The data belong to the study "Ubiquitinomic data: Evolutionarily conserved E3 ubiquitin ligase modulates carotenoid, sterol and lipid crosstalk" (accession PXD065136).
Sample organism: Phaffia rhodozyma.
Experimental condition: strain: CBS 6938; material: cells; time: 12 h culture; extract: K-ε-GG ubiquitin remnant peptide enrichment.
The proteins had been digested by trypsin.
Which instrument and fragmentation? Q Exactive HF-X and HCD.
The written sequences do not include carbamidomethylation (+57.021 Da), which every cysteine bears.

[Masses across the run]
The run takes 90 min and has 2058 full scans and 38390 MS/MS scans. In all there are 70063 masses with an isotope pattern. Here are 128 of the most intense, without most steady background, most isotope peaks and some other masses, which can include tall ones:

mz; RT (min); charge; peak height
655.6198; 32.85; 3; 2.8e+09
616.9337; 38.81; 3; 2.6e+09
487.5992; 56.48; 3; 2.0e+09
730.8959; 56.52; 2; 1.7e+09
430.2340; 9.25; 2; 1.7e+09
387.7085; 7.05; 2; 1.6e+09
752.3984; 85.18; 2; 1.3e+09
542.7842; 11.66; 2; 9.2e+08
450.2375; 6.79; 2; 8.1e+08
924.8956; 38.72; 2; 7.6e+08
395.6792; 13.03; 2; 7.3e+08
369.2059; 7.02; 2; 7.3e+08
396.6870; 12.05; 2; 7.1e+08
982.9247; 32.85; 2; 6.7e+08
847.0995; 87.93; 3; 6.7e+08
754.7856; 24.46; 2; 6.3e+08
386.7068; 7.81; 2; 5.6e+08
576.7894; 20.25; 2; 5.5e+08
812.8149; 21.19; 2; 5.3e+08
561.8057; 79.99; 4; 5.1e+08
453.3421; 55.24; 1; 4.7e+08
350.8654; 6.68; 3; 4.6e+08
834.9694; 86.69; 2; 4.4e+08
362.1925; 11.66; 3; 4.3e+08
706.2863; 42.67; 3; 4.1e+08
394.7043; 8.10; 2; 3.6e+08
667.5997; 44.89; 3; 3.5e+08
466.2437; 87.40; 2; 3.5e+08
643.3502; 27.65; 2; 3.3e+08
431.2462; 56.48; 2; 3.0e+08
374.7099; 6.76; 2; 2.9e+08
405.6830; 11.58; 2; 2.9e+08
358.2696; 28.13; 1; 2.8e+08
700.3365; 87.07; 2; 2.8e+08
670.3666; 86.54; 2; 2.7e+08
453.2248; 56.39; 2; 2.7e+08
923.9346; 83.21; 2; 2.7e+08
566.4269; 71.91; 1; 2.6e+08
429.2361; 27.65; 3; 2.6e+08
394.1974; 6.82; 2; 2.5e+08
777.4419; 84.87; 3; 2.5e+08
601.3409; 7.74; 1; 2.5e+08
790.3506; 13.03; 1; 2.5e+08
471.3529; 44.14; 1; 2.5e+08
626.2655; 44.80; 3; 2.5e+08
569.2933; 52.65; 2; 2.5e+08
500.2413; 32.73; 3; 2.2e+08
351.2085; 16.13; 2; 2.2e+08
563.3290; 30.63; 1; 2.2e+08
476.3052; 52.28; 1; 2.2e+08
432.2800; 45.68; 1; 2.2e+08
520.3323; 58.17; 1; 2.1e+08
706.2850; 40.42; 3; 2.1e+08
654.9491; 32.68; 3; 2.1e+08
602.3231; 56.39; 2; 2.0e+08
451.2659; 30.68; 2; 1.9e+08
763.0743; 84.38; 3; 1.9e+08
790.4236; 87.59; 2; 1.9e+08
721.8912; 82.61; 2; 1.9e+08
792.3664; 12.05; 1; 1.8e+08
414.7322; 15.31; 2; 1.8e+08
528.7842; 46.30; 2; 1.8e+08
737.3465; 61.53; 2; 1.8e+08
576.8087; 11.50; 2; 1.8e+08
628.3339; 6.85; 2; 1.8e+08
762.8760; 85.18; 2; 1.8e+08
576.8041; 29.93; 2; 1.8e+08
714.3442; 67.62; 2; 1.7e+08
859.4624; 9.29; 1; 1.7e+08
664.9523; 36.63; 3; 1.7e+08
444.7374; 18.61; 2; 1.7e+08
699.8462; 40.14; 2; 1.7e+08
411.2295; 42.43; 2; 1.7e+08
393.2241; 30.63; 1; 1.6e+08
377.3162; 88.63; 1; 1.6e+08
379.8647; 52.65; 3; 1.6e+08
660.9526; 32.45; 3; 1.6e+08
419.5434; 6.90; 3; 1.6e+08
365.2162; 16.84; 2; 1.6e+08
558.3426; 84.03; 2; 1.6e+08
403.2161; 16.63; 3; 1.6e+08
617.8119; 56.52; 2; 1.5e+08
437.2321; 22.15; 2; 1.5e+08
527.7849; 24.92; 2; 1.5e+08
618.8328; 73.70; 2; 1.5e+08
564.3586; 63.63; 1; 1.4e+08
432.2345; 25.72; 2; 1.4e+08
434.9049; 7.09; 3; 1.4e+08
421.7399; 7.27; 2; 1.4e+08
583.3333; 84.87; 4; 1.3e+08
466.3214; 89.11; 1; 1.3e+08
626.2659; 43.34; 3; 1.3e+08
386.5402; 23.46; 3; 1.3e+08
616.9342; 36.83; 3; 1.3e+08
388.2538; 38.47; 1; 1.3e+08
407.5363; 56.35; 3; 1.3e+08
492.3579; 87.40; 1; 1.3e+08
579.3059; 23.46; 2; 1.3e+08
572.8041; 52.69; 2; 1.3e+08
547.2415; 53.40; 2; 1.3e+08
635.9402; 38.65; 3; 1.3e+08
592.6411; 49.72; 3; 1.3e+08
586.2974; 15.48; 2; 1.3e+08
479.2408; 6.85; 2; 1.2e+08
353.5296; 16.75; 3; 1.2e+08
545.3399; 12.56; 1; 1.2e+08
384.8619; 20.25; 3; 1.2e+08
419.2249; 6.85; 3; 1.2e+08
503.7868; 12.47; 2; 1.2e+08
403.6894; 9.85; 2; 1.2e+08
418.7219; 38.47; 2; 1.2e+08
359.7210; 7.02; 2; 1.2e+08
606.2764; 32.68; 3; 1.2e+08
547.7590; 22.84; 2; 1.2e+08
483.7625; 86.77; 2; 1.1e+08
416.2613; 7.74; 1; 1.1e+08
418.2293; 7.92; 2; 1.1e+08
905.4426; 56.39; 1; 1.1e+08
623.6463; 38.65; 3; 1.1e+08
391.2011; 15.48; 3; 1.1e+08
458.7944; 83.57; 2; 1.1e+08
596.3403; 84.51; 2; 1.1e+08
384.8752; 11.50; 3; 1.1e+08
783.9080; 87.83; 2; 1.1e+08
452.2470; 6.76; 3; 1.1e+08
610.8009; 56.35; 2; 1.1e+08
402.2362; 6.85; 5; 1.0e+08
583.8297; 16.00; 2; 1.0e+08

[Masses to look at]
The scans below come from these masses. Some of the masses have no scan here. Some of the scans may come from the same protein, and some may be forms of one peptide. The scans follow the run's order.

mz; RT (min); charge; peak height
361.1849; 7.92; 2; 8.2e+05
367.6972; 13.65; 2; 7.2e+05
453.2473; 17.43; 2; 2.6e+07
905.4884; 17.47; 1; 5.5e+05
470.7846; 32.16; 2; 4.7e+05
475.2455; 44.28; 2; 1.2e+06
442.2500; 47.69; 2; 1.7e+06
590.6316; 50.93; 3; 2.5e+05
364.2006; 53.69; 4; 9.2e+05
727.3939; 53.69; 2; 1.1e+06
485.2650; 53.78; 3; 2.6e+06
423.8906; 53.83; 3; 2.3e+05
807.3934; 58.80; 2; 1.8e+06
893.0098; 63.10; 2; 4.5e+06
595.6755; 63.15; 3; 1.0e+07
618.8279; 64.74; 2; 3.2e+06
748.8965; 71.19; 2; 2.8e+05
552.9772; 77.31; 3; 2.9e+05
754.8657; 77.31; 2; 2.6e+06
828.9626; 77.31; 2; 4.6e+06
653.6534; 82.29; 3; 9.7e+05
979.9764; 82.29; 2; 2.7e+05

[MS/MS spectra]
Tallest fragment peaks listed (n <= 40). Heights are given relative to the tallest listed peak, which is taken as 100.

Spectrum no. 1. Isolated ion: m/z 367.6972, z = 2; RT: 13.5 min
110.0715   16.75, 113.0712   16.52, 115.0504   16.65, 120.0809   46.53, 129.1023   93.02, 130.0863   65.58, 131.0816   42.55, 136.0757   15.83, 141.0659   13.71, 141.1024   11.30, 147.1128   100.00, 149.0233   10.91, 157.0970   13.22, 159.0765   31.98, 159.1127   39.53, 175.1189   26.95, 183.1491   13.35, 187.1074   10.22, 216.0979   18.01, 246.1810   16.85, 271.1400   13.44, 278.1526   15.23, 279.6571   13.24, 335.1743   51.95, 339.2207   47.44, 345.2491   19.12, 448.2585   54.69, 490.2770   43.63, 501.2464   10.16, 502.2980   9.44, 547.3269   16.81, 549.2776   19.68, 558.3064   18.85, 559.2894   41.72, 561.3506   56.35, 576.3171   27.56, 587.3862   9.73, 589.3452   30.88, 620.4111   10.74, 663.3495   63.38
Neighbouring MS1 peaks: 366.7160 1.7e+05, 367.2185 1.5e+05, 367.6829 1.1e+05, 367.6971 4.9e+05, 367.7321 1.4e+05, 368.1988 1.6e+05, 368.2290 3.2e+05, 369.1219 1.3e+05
Putative IDs:
- ASQLGMK 0.99
Protein: Dihydrolipoyl dehydrogenase (A0A0F7SML6, Phaffia rhodozyma)
Annotation: y(1)-H2O at 129.1023 | y(1)-NH3 at 130.0863 | a(2) at 131.0816 | b(2)-H2O at 141.0659 | y(1) at 147.1128 | b(2) at 159.0765 | internal-SQ at 216.0979 | y(2) at 278.1526 | y(3) at 335.1743 | y(4) at 448.2585 | y(5)-NH3 at 559.2894 | y(5) at 576.3171 | y(6) at 663.3495

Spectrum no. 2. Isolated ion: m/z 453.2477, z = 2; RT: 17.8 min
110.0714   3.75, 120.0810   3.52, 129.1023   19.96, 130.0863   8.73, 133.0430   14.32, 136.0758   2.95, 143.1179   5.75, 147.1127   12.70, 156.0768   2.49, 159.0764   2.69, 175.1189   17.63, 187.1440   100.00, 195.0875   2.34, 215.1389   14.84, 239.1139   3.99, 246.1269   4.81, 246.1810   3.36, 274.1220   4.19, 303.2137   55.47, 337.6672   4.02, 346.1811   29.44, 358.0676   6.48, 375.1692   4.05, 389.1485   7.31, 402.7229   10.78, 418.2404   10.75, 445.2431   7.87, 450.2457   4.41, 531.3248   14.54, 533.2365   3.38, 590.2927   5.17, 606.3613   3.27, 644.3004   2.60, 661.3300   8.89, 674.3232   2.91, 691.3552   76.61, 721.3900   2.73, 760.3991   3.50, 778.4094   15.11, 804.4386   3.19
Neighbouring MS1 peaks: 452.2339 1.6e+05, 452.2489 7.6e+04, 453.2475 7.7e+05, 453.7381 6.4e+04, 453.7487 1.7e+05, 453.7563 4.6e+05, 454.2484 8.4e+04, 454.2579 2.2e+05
Putative IDs:
- TLCIDKR 0.99
Protein: Dihydrolipoyl dehydrogenase (A0A0F7SML6, Phaffia rhodozyma)
Annotation: immonium C(cam) at 133.0430 | y(1) at 175.1189 | a(2) at 187.1440 | b(2) at 215.1389 | internal-LC-CO at 246.1269 | internal-LC at 274.1220 | y(2) at 303.2137 | y(5)-NH3++ at 337.6672 | y(5)++ at 346.1811 | b(3) at 375.1692 | internal-CID at 389.1485 | y(6)++ at 402.7229 | y(3) at 418.2404 | y(4) at 531.3248 | y(5)-NH3 at 674.3232 | y(5) at 691.3552 | y(6) at 804.4386

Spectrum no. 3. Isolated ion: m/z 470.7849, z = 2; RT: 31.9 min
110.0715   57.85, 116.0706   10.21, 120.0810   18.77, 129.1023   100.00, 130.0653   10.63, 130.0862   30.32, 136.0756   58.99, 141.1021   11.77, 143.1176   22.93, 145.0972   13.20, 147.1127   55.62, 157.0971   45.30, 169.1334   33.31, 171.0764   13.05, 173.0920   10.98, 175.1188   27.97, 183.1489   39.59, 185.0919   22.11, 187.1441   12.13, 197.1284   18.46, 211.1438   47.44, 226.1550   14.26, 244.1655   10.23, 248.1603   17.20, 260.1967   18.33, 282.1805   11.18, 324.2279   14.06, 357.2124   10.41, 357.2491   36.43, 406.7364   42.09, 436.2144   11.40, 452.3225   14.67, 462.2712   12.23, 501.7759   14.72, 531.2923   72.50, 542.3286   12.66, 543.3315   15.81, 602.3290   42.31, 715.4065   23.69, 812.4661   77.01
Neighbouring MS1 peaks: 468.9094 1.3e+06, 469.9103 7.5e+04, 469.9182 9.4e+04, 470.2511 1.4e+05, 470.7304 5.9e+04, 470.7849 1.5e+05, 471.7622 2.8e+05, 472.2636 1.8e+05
Putative IDs:
- KPIAPWTK 0.99
Protein: Ubiquitin-activating enzyme E1 1 (A0A0F7SY68, Phaffia rhodozyma)
Annotation: y(1)-H2O at 129.1023 | y(1)-NH3 at 130.0862 | y(1) at 147.1127 | b(4)-NH3++ at 197.1284 | b(2) at 226.1550 | y(2) at 248.1603 | internal-PIA at 282.1805 | y(7)++ at 406.7364 | precursor-NH3++ at 462.2712 | y(4) at 531.2923 | y(5) at 602.3290 | y(6) at 715.4065 | y(7) at 812.4661

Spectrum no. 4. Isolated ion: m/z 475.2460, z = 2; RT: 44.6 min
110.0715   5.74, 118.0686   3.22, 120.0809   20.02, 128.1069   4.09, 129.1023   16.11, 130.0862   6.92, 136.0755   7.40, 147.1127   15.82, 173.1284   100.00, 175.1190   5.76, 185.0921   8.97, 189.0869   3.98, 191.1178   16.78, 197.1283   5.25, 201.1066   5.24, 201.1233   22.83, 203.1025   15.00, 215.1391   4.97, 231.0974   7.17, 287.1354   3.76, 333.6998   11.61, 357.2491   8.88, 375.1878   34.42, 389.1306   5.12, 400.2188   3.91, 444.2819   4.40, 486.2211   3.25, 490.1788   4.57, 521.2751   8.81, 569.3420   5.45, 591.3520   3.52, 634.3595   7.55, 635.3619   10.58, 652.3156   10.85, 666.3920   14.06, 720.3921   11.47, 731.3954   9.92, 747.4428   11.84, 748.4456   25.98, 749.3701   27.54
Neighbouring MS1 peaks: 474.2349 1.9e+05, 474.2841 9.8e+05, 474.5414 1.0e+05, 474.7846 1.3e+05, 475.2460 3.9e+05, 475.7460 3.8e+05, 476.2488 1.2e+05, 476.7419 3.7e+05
Putative IDs:
- SIPMCTLK 0.98
Protein: Ubiquitin-activating enzyme E1 1 (A0A0F7SY68, Phaffia rhodozyma)
Annotation: y(1)-H2O at 129.1023 | y(1)-NH3 at 130.0862 | y(1) at 147.1127 | a(2) at 173.1284 | internal-TL-H2O at 197.1283 | b(2) at 201.1233 | internal-TL at 215.1391 | y(6)++ at 375.1878 | internal-PMC at 389.1306 | internal-PMCT at 490.1788 | y(4) at 521.2751 | y(5) at 652.3156 | y(6) at 749.3701

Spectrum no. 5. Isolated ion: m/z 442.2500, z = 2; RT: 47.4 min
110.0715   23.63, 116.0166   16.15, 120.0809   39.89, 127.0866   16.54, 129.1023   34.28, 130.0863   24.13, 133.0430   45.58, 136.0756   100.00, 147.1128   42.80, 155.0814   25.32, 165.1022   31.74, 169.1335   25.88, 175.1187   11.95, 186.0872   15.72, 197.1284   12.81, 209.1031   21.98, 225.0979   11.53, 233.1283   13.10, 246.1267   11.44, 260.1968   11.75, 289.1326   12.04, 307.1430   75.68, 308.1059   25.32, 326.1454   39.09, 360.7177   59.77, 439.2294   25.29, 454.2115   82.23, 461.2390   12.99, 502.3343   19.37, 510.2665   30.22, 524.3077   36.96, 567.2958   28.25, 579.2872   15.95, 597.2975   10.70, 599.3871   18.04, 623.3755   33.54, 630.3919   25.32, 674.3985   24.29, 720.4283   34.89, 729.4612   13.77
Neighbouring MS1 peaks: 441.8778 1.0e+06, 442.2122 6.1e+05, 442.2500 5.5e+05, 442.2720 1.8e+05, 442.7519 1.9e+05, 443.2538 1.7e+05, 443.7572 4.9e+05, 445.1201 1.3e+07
Putative IDs:
- YPVTYLK 0.99
Protein: Dihydrolipoyl dehydrogenase (A0A0F7SML6, Phaffia rhodozyma)
Annotation: y(1)-H2O at 129.1023 | y(1)-NH3 at 130.0863 | immonium Y at 136.0756 | y(1) at 147.1128 | a(2) at 233.1283 | y(2) at 260.1968 | y(6)++ at 360.7177 | b(4) at 461.2390 | y(4) at 524.3077 | y(5) at 623.3755 | y(6) at 720.4283
Likely co-fragmented peptide: TSHLASCIFCK, 3+, precursor 441.88. Ions: y(2) at 307.1430 | b(3) at 326.1454 | b(4) at 439.2294 | y(3) at 454.2115 | b(5) at 510.2665 | y(4) at 567.2958 | b(6) at 597.2975

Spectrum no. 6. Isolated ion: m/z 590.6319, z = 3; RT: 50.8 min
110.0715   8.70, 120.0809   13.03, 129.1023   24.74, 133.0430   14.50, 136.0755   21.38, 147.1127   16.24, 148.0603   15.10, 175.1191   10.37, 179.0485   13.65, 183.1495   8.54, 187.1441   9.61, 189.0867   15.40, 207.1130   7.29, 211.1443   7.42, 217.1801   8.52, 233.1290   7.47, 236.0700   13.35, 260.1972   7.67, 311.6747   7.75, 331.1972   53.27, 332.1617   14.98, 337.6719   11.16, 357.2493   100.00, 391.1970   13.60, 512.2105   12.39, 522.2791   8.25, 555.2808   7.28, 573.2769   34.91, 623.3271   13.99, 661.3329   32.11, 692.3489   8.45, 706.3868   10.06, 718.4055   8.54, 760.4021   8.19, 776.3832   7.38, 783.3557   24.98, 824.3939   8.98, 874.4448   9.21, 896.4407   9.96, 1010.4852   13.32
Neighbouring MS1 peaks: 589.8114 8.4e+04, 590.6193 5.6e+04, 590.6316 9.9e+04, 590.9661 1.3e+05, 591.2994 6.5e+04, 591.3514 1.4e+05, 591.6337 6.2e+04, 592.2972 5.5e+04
Putative IDs:
- RGPPGGTCLNVGCIPSK 0.99
Protein: Dihydrolipoyl dehydrogenase (A0A0F7SML6, Phaffia rhodozyma)
Annotation: y(1)-H2O at 129.1023 | immonium C(cam) at 133.0430 | y(1) at 147.1127 | b(5)++ at 233.1290 | y(3) at 331.1972 | b(6) at 522.2791 | b(11)++ at 555.2808 | b(7) at 623.3271 | y(6) at 661.3329 | y(7) at 760.4021 | b(8) at 783.3557 | y(8) at 874.4448 | b(9) at 896.4407 | b(10) at 1010.4852

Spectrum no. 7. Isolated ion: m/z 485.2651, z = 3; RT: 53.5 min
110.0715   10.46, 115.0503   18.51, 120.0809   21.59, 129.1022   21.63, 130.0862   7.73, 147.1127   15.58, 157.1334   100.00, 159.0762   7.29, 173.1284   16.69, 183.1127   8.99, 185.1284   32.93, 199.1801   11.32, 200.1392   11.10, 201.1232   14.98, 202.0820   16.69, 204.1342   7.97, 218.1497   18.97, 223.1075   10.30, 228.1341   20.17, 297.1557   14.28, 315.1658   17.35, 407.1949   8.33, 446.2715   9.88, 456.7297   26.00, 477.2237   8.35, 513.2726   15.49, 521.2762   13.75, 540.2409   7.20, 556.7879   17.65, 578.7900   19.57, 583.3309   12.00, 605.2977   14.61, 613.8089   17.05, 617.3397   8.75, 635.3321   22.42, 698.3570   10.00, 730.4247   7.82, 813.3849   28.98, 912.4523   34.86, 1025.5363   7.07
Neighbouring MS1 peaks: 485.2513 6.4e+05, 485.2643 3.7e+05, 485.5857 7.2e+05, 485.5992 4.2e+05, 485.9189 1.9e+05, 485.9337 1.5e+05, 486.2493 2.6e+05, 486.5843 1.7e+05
Putative IDs:
- ALLDSSHLYHVAK 0.99
Protein: Dihydrolipoyl dehydrogenase (A0A0F7SML6, Phaffia rhodozyma)
Annotation: immonium H at 110.0715 | y(1)-H2O at 129.1022 | y(1)-NH3 at 130.0862 | y(1) at 147.1127 | a(2) at 157.1334 | b(2) at 185.1284 | y(2)-H2O at 200.1392 | y(2)-NH3 at 201.1232 | y(2) at 218.1497 | y(9)++ at 521.2762 | y(10)++ at 578.7900 | y(5) at 617.3397 | y(11)++ at 635.3321 | y(6) at 730.4247

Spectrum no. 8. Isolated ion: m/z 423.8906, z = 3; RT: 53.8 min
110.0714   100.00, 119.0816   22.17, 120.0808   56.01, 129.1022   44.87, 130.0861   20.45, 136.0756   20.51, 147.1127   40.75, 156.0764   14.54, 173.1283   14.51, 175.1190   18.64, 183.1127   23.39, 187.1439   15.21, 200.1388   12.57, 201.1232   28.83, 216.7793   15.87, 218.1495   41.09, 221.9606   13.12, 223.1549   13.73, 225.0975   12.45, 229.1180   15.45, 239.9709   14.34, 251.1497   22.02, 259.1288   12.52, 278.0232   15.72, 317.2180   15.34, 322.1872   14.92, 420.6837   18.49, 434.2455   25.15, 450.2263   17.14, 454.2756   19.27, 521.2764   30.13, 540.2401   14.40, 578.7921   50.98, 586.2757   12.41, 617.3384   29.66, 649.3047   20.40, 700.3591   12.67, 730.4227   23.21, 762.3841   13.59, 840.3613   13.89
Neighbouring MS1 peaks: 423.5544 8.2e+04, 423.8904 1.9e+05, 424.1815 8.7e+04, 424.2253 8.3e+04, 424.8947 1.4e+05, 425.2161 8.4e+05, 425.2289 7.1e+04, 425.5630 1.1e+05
Against scan 7, the neutral mass is about 184.12 Da lighter. The peaks in common include scan 7's y(1), y(2), y(5), y(6), y(9)++ and y(10)++.
Putative IDs:
- LDSSHLYHVAK 0.99
Protein: Dihydrolipoyl dehydrogenase (A0A0F7SML6, Phaffia rhodozyma)
Annotation: immonium H at 110.0714 | y(1)-H2O at 129.1022 | y(1)-NH3 at 130.0861 | immonium Y at 136.0756 | y(1) at 147.1127 | y(2)-H2O at 200.1388 | a(2) at 201.1232 | y(2) at 218.1495 | internal-HL-CO at 223.1549 | internal-SH at 225.0975 | b(2) at 229.1180 | internal-HL at 251.1497 | y(3) at 317.2180 | y(7)++ at 434.2455 | y(4) at 454.2756 | y(9)++ at 521.2764 | b(5) at 540.2401 | y(10)++ at 578.7921 | y(5) at 617.3384 | y(6) at 730.4227

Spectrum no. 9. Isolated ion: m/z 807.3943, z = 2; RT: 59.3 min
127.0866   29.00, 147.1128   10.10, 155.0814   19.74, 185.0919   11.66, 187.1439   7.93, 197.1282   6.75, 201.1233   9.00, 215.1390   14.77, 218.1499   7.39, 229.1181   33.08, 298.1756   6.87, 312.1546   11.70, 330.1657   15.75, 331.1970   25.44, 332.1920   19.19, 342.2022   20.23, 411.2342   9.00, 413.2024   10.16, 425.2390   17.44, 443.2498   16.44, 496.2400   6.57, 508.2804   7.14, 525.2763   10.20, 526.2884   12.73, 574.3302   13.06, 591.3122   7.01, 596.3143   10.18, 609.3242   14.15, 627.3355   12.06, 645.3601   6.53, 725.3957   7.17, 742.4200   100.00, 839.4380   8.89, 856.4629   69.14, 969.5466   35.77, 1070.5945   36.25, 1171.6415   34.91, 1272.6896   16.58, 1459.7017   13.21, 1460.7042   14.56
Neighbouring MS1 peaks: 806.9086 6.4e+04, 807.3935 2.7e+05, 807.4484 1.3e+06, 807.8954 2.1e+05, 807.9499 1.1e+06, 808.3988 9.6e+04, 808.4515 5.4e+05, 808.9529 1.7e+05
Putative IDs:
- GPPGGTCLNVGCIPSK 0.60
Protein: Dihydrolipoyl dehydrogenase (A0A0F7SML6, Phaffia rhodozyma), if the peptide is right
Annotation: a(2) at 127.0866 | y(1) at 147.1128 | b(2) at 155.0814 | y(3) at 331.1970 | y(14) at 1459.7017 | y(14) M+1 at 1460.7042

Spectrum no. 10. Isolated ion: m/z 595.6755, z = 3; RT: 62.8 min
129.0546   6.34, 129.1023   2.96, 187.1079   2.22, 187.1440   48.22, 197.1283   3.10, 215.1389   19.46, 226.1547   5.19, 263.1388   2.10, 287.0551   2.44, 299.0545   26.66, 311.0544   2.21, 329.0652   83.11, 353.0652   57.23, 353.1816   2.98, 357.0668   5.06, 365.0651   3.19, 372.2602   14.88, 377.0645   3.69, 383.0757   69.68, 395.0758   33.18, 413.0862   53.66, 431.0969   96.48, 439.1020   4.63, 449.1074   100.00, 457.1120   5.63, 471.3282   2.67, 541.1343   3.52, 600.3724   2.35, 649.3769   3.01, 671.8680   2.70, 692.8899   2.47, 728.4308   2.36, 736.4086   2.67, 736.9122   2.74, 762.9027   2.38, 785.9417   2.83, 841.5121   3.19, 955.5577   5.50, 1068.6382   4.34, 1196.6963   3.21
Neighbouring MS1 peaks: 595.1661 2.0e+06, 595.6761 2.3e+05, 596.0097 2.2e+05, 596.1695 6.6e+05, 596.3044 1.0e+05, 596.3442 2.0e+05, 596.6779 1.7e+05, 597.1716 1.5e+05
Putative IDs:
- TIVSSTGALNLQEVPKK 0.99
Protein: Dihydrolipoyl dehydrogenase (A0A0F7SML6, Phaffia rhodozyma)
Annotation: y(1)-H2O at 129.1023 | a(2) at 187.1440 | b(2)-H2O at 197.1283 | b(2) at 215.1389 | y(3) at 372.2602 | y(4) at 471.3282 | y(5) at 600.3724 | y(12)++ at 649.3769 | y(13)++ at 692.8899 | y(6) at 728.4308 | y(14)++ at 736.4086 | y(14)++ M+1 at 736.9122 | y(15)++ at 785.9417 | y(7) at 841.5121 | y(8) at 955.5577 | y(9) at 1068.6382 | y(11) at 1196.6963

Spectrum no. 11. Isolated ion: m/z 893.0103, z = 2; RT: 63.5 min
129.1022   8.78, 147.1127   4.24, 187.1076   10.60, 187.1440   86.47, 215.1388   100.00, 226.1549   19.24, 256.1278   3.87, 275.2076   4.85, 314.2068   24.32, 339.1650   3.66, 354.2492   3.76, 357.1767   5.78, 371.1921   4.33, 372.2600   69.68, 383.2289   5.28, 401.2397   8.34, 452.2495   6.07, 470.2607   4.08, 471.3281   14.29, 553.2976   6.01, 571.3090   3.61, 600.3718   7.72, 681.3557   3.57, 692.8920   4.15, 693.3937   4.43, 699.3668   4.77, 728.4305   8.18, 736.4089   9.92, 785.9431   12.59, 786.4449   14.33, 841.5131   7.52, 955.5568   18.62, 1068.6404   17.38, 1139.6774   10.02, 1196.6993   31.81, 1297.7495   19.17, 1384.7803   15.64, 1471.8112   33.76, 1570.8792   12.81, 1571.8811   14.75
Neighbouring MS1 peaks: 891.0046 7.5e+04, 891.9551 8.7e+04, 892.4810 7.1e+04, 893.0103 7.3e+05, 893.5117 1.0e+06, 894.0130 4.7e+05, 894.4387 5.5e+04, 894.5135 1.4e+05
The same neutral mass as scan 10, at another charge. Recurring here: that scan's y(6), y(7), y(8), y(9), y(11), y(13)++, y(14)++ and y(15)++.
Putative IDs:
- TIVSSTGALNLQEVPKK 0.99
Protein: Dihydrolipoyl dehydrogenase (A0A0F7SML6, Phaffia rhodozyma)
Annotation: y(1)-H2O at 129.1022 | y(1) at 147.1127 | internal-VS at 187.1076 | a(2) at 187.1440 | b(2) at 215.1388 | internal-PK at 226.1549 | y(2) at 275.2076 | b(3) at 314.2068 | internal-QEV-H2O at 339.1650 | y(3)-H2O at 354.2492 | internal-QEV at 357.1767 | internal-LQE at 371.1921 | y(3) at 372.2600 | b(4)-H2O at 383.2289 | b(4) at 401.2397 | b(5)-H2O at 470.2607 | y(4) at 471.3281 | b(6)-H2O at 571.3090 | y(5) at 600.3718 | y(13)++ at 692.8920 | y(13)++ M+1 at 693.3937 | b(8)-H2O at 699.3668 | y(6) at 728.4305 | y(14)++ at 736.4089 | y(15)++ at 785.9431 | y(15)++ M+1 at 786.4449 | y(7) at 841.5131 | y(8) at 955.5568 | y(9) at 1068.6404 | y(10) at 1139.6774 | y(11) at 1196.6993 | y(12) at 1297.7495 | y(13) at 1384.7803 | y(14) at 1471.8112 | y(15) at 1570.8792 | y(15) M+1 at 1571.8811

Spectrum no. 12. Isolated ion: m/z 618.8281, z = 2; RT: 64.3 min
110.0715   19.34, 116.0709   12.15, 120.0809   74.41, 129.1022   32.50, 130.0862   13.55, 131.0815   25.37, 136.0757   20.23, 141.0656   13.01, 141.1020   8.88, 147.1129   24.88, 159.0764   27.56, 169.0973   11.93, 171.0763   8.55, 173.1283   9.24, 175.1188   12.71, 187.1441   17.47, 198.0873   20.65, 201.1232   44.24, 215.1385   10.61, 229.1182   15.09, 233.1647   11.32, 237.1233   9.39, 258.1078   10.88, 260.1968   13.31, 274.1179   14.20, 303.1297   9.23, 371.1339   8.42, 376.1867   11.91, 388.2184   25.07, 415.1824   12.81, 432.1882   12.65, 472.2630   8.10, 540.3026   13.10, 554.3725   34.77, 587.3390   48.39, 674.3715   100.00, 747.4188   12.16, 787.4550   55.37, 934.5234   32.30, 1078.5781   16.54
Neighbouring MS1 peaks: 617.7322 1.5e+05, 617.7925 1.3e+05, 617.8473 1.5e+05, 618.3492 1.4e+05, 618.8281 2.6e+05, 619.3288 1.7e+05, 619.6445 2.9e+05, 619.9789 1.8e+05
Putative IDs:
- GTGSFISPTELK 0.99
Protein: Dihydrolipoyl dehydrogenase (A0A0F7SML6, Phaffia rhodozyma)
Annotation: immonium F at 120.0809 | y(1)-H2O at 129.1022 | y(1)-NH3 at 130.0862 | a(2) at 131.0815 | b(2)-H2O at 141.0656 | y(1) at 147.1129 | b(2) at 159.0764 | internal-IS-CO at 173.1283 | b(3)-H2O at 198.0873 | internal-IS at 201.1232 | y(2) at 260.1968 | b(4) at 303.1297 | internal-SPTE at 415.1824 | b(5)-H2O at 432.1882 | y(5) at 587.3390 | y(6) at 674.3715 | y(7) at 787.4550 | y(8) at 934.5234 | y(10) at 1078.5781

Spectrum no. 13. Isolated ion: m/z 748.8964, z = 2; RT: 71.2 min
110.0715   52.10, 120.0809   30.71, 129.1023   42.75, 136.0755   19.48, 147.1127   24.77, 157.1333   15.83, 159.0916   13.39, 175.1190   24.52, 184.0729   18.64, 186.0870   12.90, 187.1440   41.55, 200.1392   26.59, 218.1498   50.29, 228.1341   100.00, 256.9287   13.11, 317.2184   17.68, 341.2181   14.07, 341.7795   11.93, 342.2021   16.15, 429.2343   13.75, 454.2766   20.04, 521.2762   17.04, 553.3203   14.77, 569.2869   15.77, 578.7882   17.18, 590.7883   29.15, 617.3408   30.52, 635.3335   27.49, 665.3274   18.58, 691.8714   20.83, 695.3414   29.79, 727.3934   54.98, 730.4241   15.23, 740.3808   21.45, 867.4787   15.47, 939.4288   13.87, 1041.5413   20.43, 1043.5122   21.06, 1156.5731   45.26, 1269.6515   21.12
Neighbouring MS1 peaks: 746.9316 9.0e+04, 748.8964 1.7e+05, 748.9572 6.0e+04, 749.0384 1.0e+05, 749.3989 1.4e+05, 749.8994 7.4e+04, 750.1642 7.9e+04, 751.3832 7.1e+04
Against scan 7, the neutral mass is about 43.00 Da heavier. Shared peaks include scan 7's y(1), y(2), y(5), y(6), y(9)++, y(10)++ and y(11)++. Shifted by that mass: scan 7's b(2) to 228.1341.
Putative IDs:
- (carb)-ALLDSSHLYHVAK 0.80
Protein: Dihydrolipoyl dehydrogenase (A0A0F7SML6, Phaffia rhodozyma), if the peptide is right
Annotation: immonium H at 110.0715 | y(1)-H2O at 129.1023 | immonium Y at 136.0755 | y(1) at 147.1127 | a(2) at 200.1392 | y(2) at 218.1498 | b(2) at 228.1341 | y(3) at 317.2184 | b(3) at 341.2181 | internal-LLD at 342.2021 | internal-LLDS at 429.2343 | y(4) at 454.2766 | y(9)++ at 521.2762 | y(10)++ at 578.7882 | b(10)++ at 590.7883 | y(5) at 617.3408 | y(11)++ at 635.3335 | y(12)++ at 691.8714 | y(6) at 730.4241 | precursor-NH3++ at 740.3808 | y(7) at 867.4787 | y(9) at 1041.5413 | b(9) at 1043.5122 | y(10) at 1156.5731 | y(11) at 1269.6515

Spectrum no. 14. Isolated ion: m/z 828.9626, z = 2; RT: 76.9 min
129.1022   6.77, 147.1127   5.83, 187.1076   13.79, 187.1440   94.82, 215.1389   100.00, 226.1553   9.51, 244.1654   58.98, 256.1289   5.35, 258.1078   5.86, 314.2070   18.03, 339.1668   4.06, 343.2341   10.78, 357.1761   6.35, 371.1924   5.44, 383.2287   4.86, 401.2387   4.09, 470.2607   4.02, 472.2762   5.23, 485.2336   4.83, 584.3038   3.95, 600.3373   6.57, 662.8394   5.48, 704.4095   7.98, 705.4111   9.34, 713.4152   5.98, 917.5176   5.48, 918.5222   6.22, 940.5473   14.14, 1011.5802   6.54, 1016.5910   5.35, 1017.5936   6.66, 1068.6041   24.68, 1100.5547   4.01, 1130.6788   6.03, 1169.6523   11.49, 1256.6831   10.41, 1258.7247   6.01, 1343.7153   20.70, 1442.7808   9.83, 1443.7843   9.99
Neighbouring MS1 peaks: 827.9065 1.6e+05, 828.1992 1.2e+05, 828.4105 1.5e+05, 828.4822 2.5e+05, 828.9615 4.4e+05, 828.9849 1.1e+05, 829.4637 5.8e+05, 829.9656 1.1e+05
Relative to scan 10, the neutral mass is about 128.09 Da lighter. Shared peaks include scan 10's b(2). Moved by the same mass: scan 10's y(3) to 244.1654 (y(2) here), y(4) to 343.2341 (y(3) here), y(5) to 472.2762 (y(4) here), y(6) to 600.3373 (y(5) here), y(7) to 713.4152 (y(6) here).
Putative IDs:
- TIVSSTGALNLQEVPK 0.99
Protein: Dihydrolipoyl dehydrogenase (A0A0F7SML6, Phaffia rhodozyma)
Annotation: y(1)-H2O at 129.1022 | y(1) at 147.1127 | internal-VS at 187.1076 | a(2) at 187.1440 | b(2) at 215.1389 | y(2)-H2O at 226.1553 | y(2) at 244.1654 | internal-QE at 258.1078 | b(3) at 314.2070 | internal-QEV-H2O at 339.1668 | y(3) at 343.2341 | internal-QEV at 357.1761 | internal-LQE at 371.1924 | b(4)-H2O at 383.2287 | b(4) at 401.2387 | b(5)-H2O at 470.2607 | y(4) at 472.2762 | internal-NLQE at 485.2336 | y(5) at 600.3373 | y(6) at 713.4152 | y(8) at 940.5473 | y(9) at 1011.5802 | y(10) at 1068.6041 | y(11) at 1169.6523 | y(12) at 1256.6831 | y(13) at 1343.7153 | y(14) at 1442.7808 | y(14) M+1 at 1443.7843

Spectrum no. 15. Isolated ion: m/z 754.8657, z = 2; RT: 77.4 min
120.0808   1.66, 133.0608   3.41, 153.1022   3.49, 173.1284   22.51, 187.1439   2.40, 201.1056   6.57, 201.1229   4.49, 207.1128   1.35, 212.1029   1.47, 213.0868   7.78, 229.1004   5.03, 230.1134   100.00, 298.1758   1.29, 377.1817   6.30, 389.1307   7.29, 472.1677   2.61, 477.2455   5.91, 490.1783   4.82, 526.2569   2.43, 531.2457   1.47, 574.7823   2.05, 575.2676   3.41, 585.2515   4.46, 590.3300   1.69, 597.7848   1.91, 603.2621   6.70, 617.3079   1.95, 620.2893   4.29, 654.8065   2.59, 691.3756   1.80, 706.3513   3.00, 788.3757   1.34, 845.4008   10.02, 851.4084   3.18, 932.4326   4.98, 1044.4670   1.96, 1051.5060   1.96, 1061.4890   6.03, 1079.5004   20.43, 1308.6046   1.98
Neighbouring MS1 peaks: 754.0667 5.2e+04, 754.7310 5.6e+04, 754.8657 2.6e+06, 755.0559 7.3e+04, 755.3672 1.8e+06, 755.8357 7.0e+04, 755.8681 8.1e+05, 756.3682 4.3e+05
Relative to scan 4, the neutral mass is about 559.24 Da heavier. Shared peaks include that scan's b(2). Moved by the same mass, divided by the ion's charge: that scan's y(1) to 706.3513 (y(5) here), y(6) to 1308.6046 (y(10) here), y(6)++ to 654.8065 (y(10)++ here).
Putative IDs:
- SIPMCTLK(gg)SFPN 0.99
Protein: Ubiquitin-activating enzyme E1 1 (A0A0F7SY68, Phaffia rhodozyma)
Annotation: immonium F at 120.0808 | y(1) at 133.0608 | a(2) at 173.1284 | internal-PM-CO at 201.1056 | b(2) at 201.1229 | y(2)-H2O at 212.1029 | y(2)-NH3 at 213.0868 | internal-PM at 229.1004 | y(2) at 230.1134 | b(3) at 298.1758 | y(3) at 377.1817 | internal-PMC at 389.1307 | internal-K(gg)SF at 477.2455 | internal-PMCT at 490.1783 | internal-LK(gg)SF at 590.3300 | internal-PMCTL at 603.2621 | internal-CTLK(gg) at 617.3079 | y(10)++ at 654.8065 | y(5) at 706.3513 | internal-PMCTLK(gg) at 845.4008 | y(10) at 1308.6046

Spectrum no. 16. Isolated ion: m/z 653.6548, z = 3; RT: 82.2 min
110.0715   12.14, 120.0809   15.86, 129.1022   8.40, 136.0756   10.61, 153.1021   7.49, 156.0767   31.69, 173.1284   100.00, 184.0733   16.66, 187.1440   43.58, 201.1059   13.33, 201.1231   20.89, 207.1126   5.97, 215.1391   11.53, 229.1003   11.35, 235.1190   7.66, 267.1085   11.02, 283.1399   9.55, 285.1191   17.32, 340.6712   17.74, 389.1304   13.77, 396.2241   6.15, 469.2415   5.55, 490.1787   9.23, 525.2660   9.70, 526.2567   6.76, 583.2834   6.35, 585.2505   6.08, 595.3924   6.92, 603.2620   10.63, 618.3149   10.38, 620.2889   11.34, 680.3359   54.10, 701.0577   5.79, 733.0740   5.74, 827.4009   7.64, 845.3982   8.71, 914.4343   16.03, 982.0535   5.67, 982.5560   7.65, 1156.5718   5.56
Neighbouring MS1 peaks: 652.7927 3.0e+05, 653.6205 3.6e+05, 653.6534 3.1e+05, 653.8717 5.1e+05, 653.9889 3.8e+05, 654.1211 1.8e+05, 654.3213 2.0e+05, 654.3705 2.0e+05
Compared with scan 15, the neutral mass is about 450.23 Da heavier. Recurring here: scan 15's b(2). Moved by the same mass: scan 15's y(1) to 583.2834 (y(5) here), y(2) to 680.3359 (y(6) here), y(3) to 827.4009 (y(7) here), y(5) to 1156.5718 (y(9) here).
Putative IDs:
- SIPMCTLK(gg)SFPNAIEH 0.99
Protein: Ubiquitin-activating enzyme E1 1 (A0A0F7SY68, Phaffia rhodozyma)
Annotation: immonium H at 110.0715 | immonium F at 120.0809 | y(1) at 156.0767 | a(2) at 173.1284 | internal-TL-CO at 187.1440 | internal-PM-CO at 201.1059 | b(2) at 201.1231 | internal-TL at 215.1391 | internal-PM at 229.1003 | y(2)-H2O at 267.1085 | y(5)-H2O++ at 283.1399 | y(2) at 285.1191 | y(6)++ at 340.6712 | internal-PMC at 389.1304 | internal-PNAI at 396.2241 | y(4) at 469.2415 | internal-PMCT at 490.1787 | internal-PNAIE at 525.2660 | y(5) at 583.2834 | internal-PMCTL at 603.2620 | y(6) at 680.3359 | y(7) at 827.4009 | internal-PMCTLK(gg) at 845.3982 | y(8) at 914.4343 | y(9) at 1156.5718

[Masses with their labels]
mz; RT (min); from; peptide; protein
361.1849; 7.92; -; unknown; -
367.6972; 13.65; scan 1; ASQLGMK; Dihydrolipoyl dehydrogenase (A0A0F7SML6)
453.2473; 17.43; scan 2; TLCIDKR; Dihydrolipoyl dehydrogenase (A0A0F7SML6)
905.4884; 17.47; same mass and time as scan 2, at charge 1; TLCIDKR; Dihydrolipoyl dehydrogenase (A0A0F7SML6)
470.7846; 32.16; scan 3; KPIAPWTK; Ubiquitin-activating enzyme E1 1 (A0A0F7SY68)
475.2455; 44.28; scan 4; SIPMCTLK; Ubiquitin-activating enzyme E1 1 (A0A0F7SY68)
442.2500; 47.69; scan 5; YPVTYLK; Dihydrolipoyl dehydrogenase (A0A0F7SML6)
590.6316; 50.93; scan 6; RGPPGGTCLNVGCIPSK; Dihydrolipoyl dehydrogenase (A0A0F7SML6)
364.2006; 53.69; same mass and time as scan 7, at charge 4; ALLDSSHLYHVAK; Dihydrolipoyl dehydrogenase (A0A0F7SML6)
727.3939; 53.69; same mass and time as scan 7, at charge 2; ALLDSSHLYHVAK; Dihydrolipoyl dehydrogenase (A0A0F7SML6)
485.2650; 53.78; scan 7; ALLDSSHLYHVAK; Dihydrolipoyl dehydrogenase (A0A0F7SML6)
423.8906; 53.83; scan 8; LDSSHLYHVAK; Dihydrolipoyl dehydrogenase (A0A0F7SML6)
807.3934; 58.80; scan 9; GPPGGTCLNVGCIPSK (uncertain); Dihydrolipoyl dehydrogenase (A0A0F7SML6), if the peptide is right
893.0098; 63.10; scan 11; TIVSSTGALNLQEVPKK; Dihydrolipoyl dehydrogenase (A0A0F7SML6)
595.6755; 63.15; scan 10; TIVSSTGALNLQEVPKK; Dihydrolipoyl dehydrogenase (A0A0F7SML6)
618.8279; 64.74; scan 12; GTGSFISPTELK; Dihydrolipoyl dehydrogenase (A0A0F7SML6)
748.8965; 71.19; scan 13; (carb)-ALLDSSHLYHVAK (uncertain); Dihydrolipoyl dehydrogenase (A0A0F7SML6), if the peptide is right
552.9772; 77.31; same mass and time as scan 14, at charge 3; TIVSSTGALNLQEVPK; Dihydrolipoyl dehydrogenase (A0A0F7SML6)
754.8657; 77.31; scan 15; SIPMCTLK(gg)SFPN; Ubiquitin-activating enzyme E1 1 (A0A0F7SY68)
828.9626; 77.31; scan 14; TIVSSTGALNLQEVPK; Dihydrolipoyl dehydrogenase (A0A0F7SML6)
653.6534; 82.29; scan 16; SIPMCTLK(gg)SFPNAIEH; Ubiquitin-activating enzyme E1 1 (A0A0F7SY68)
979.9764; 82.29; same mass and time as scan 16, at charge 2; SIPMCTLK(gg)SFPNAIEH; Ubiquitin-activating enzyme E1 1 (A0A0F7SY68)

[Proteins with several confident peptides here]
- Scans 1, 2, 5, 6, 7, 8, 10, 11, 12 and 14: 9 peptides of Dihydrolipoyl dehydrogenase (A0A0F7SML6, Phaffia rhodozyma). These scans cover residues 596-638, 680-698 and 734-750 of its 1042 residues. Scans 9 and 13 may belong here too.
- Scans 3, 4, 15 and 16: 4 peptides of Ubiquitin-activating enzyme E1 1 (A0A0F7SY68, Phaffia rhodozyma). These scans cover residues 620-635 and 1009-1016 of its 1047 residues.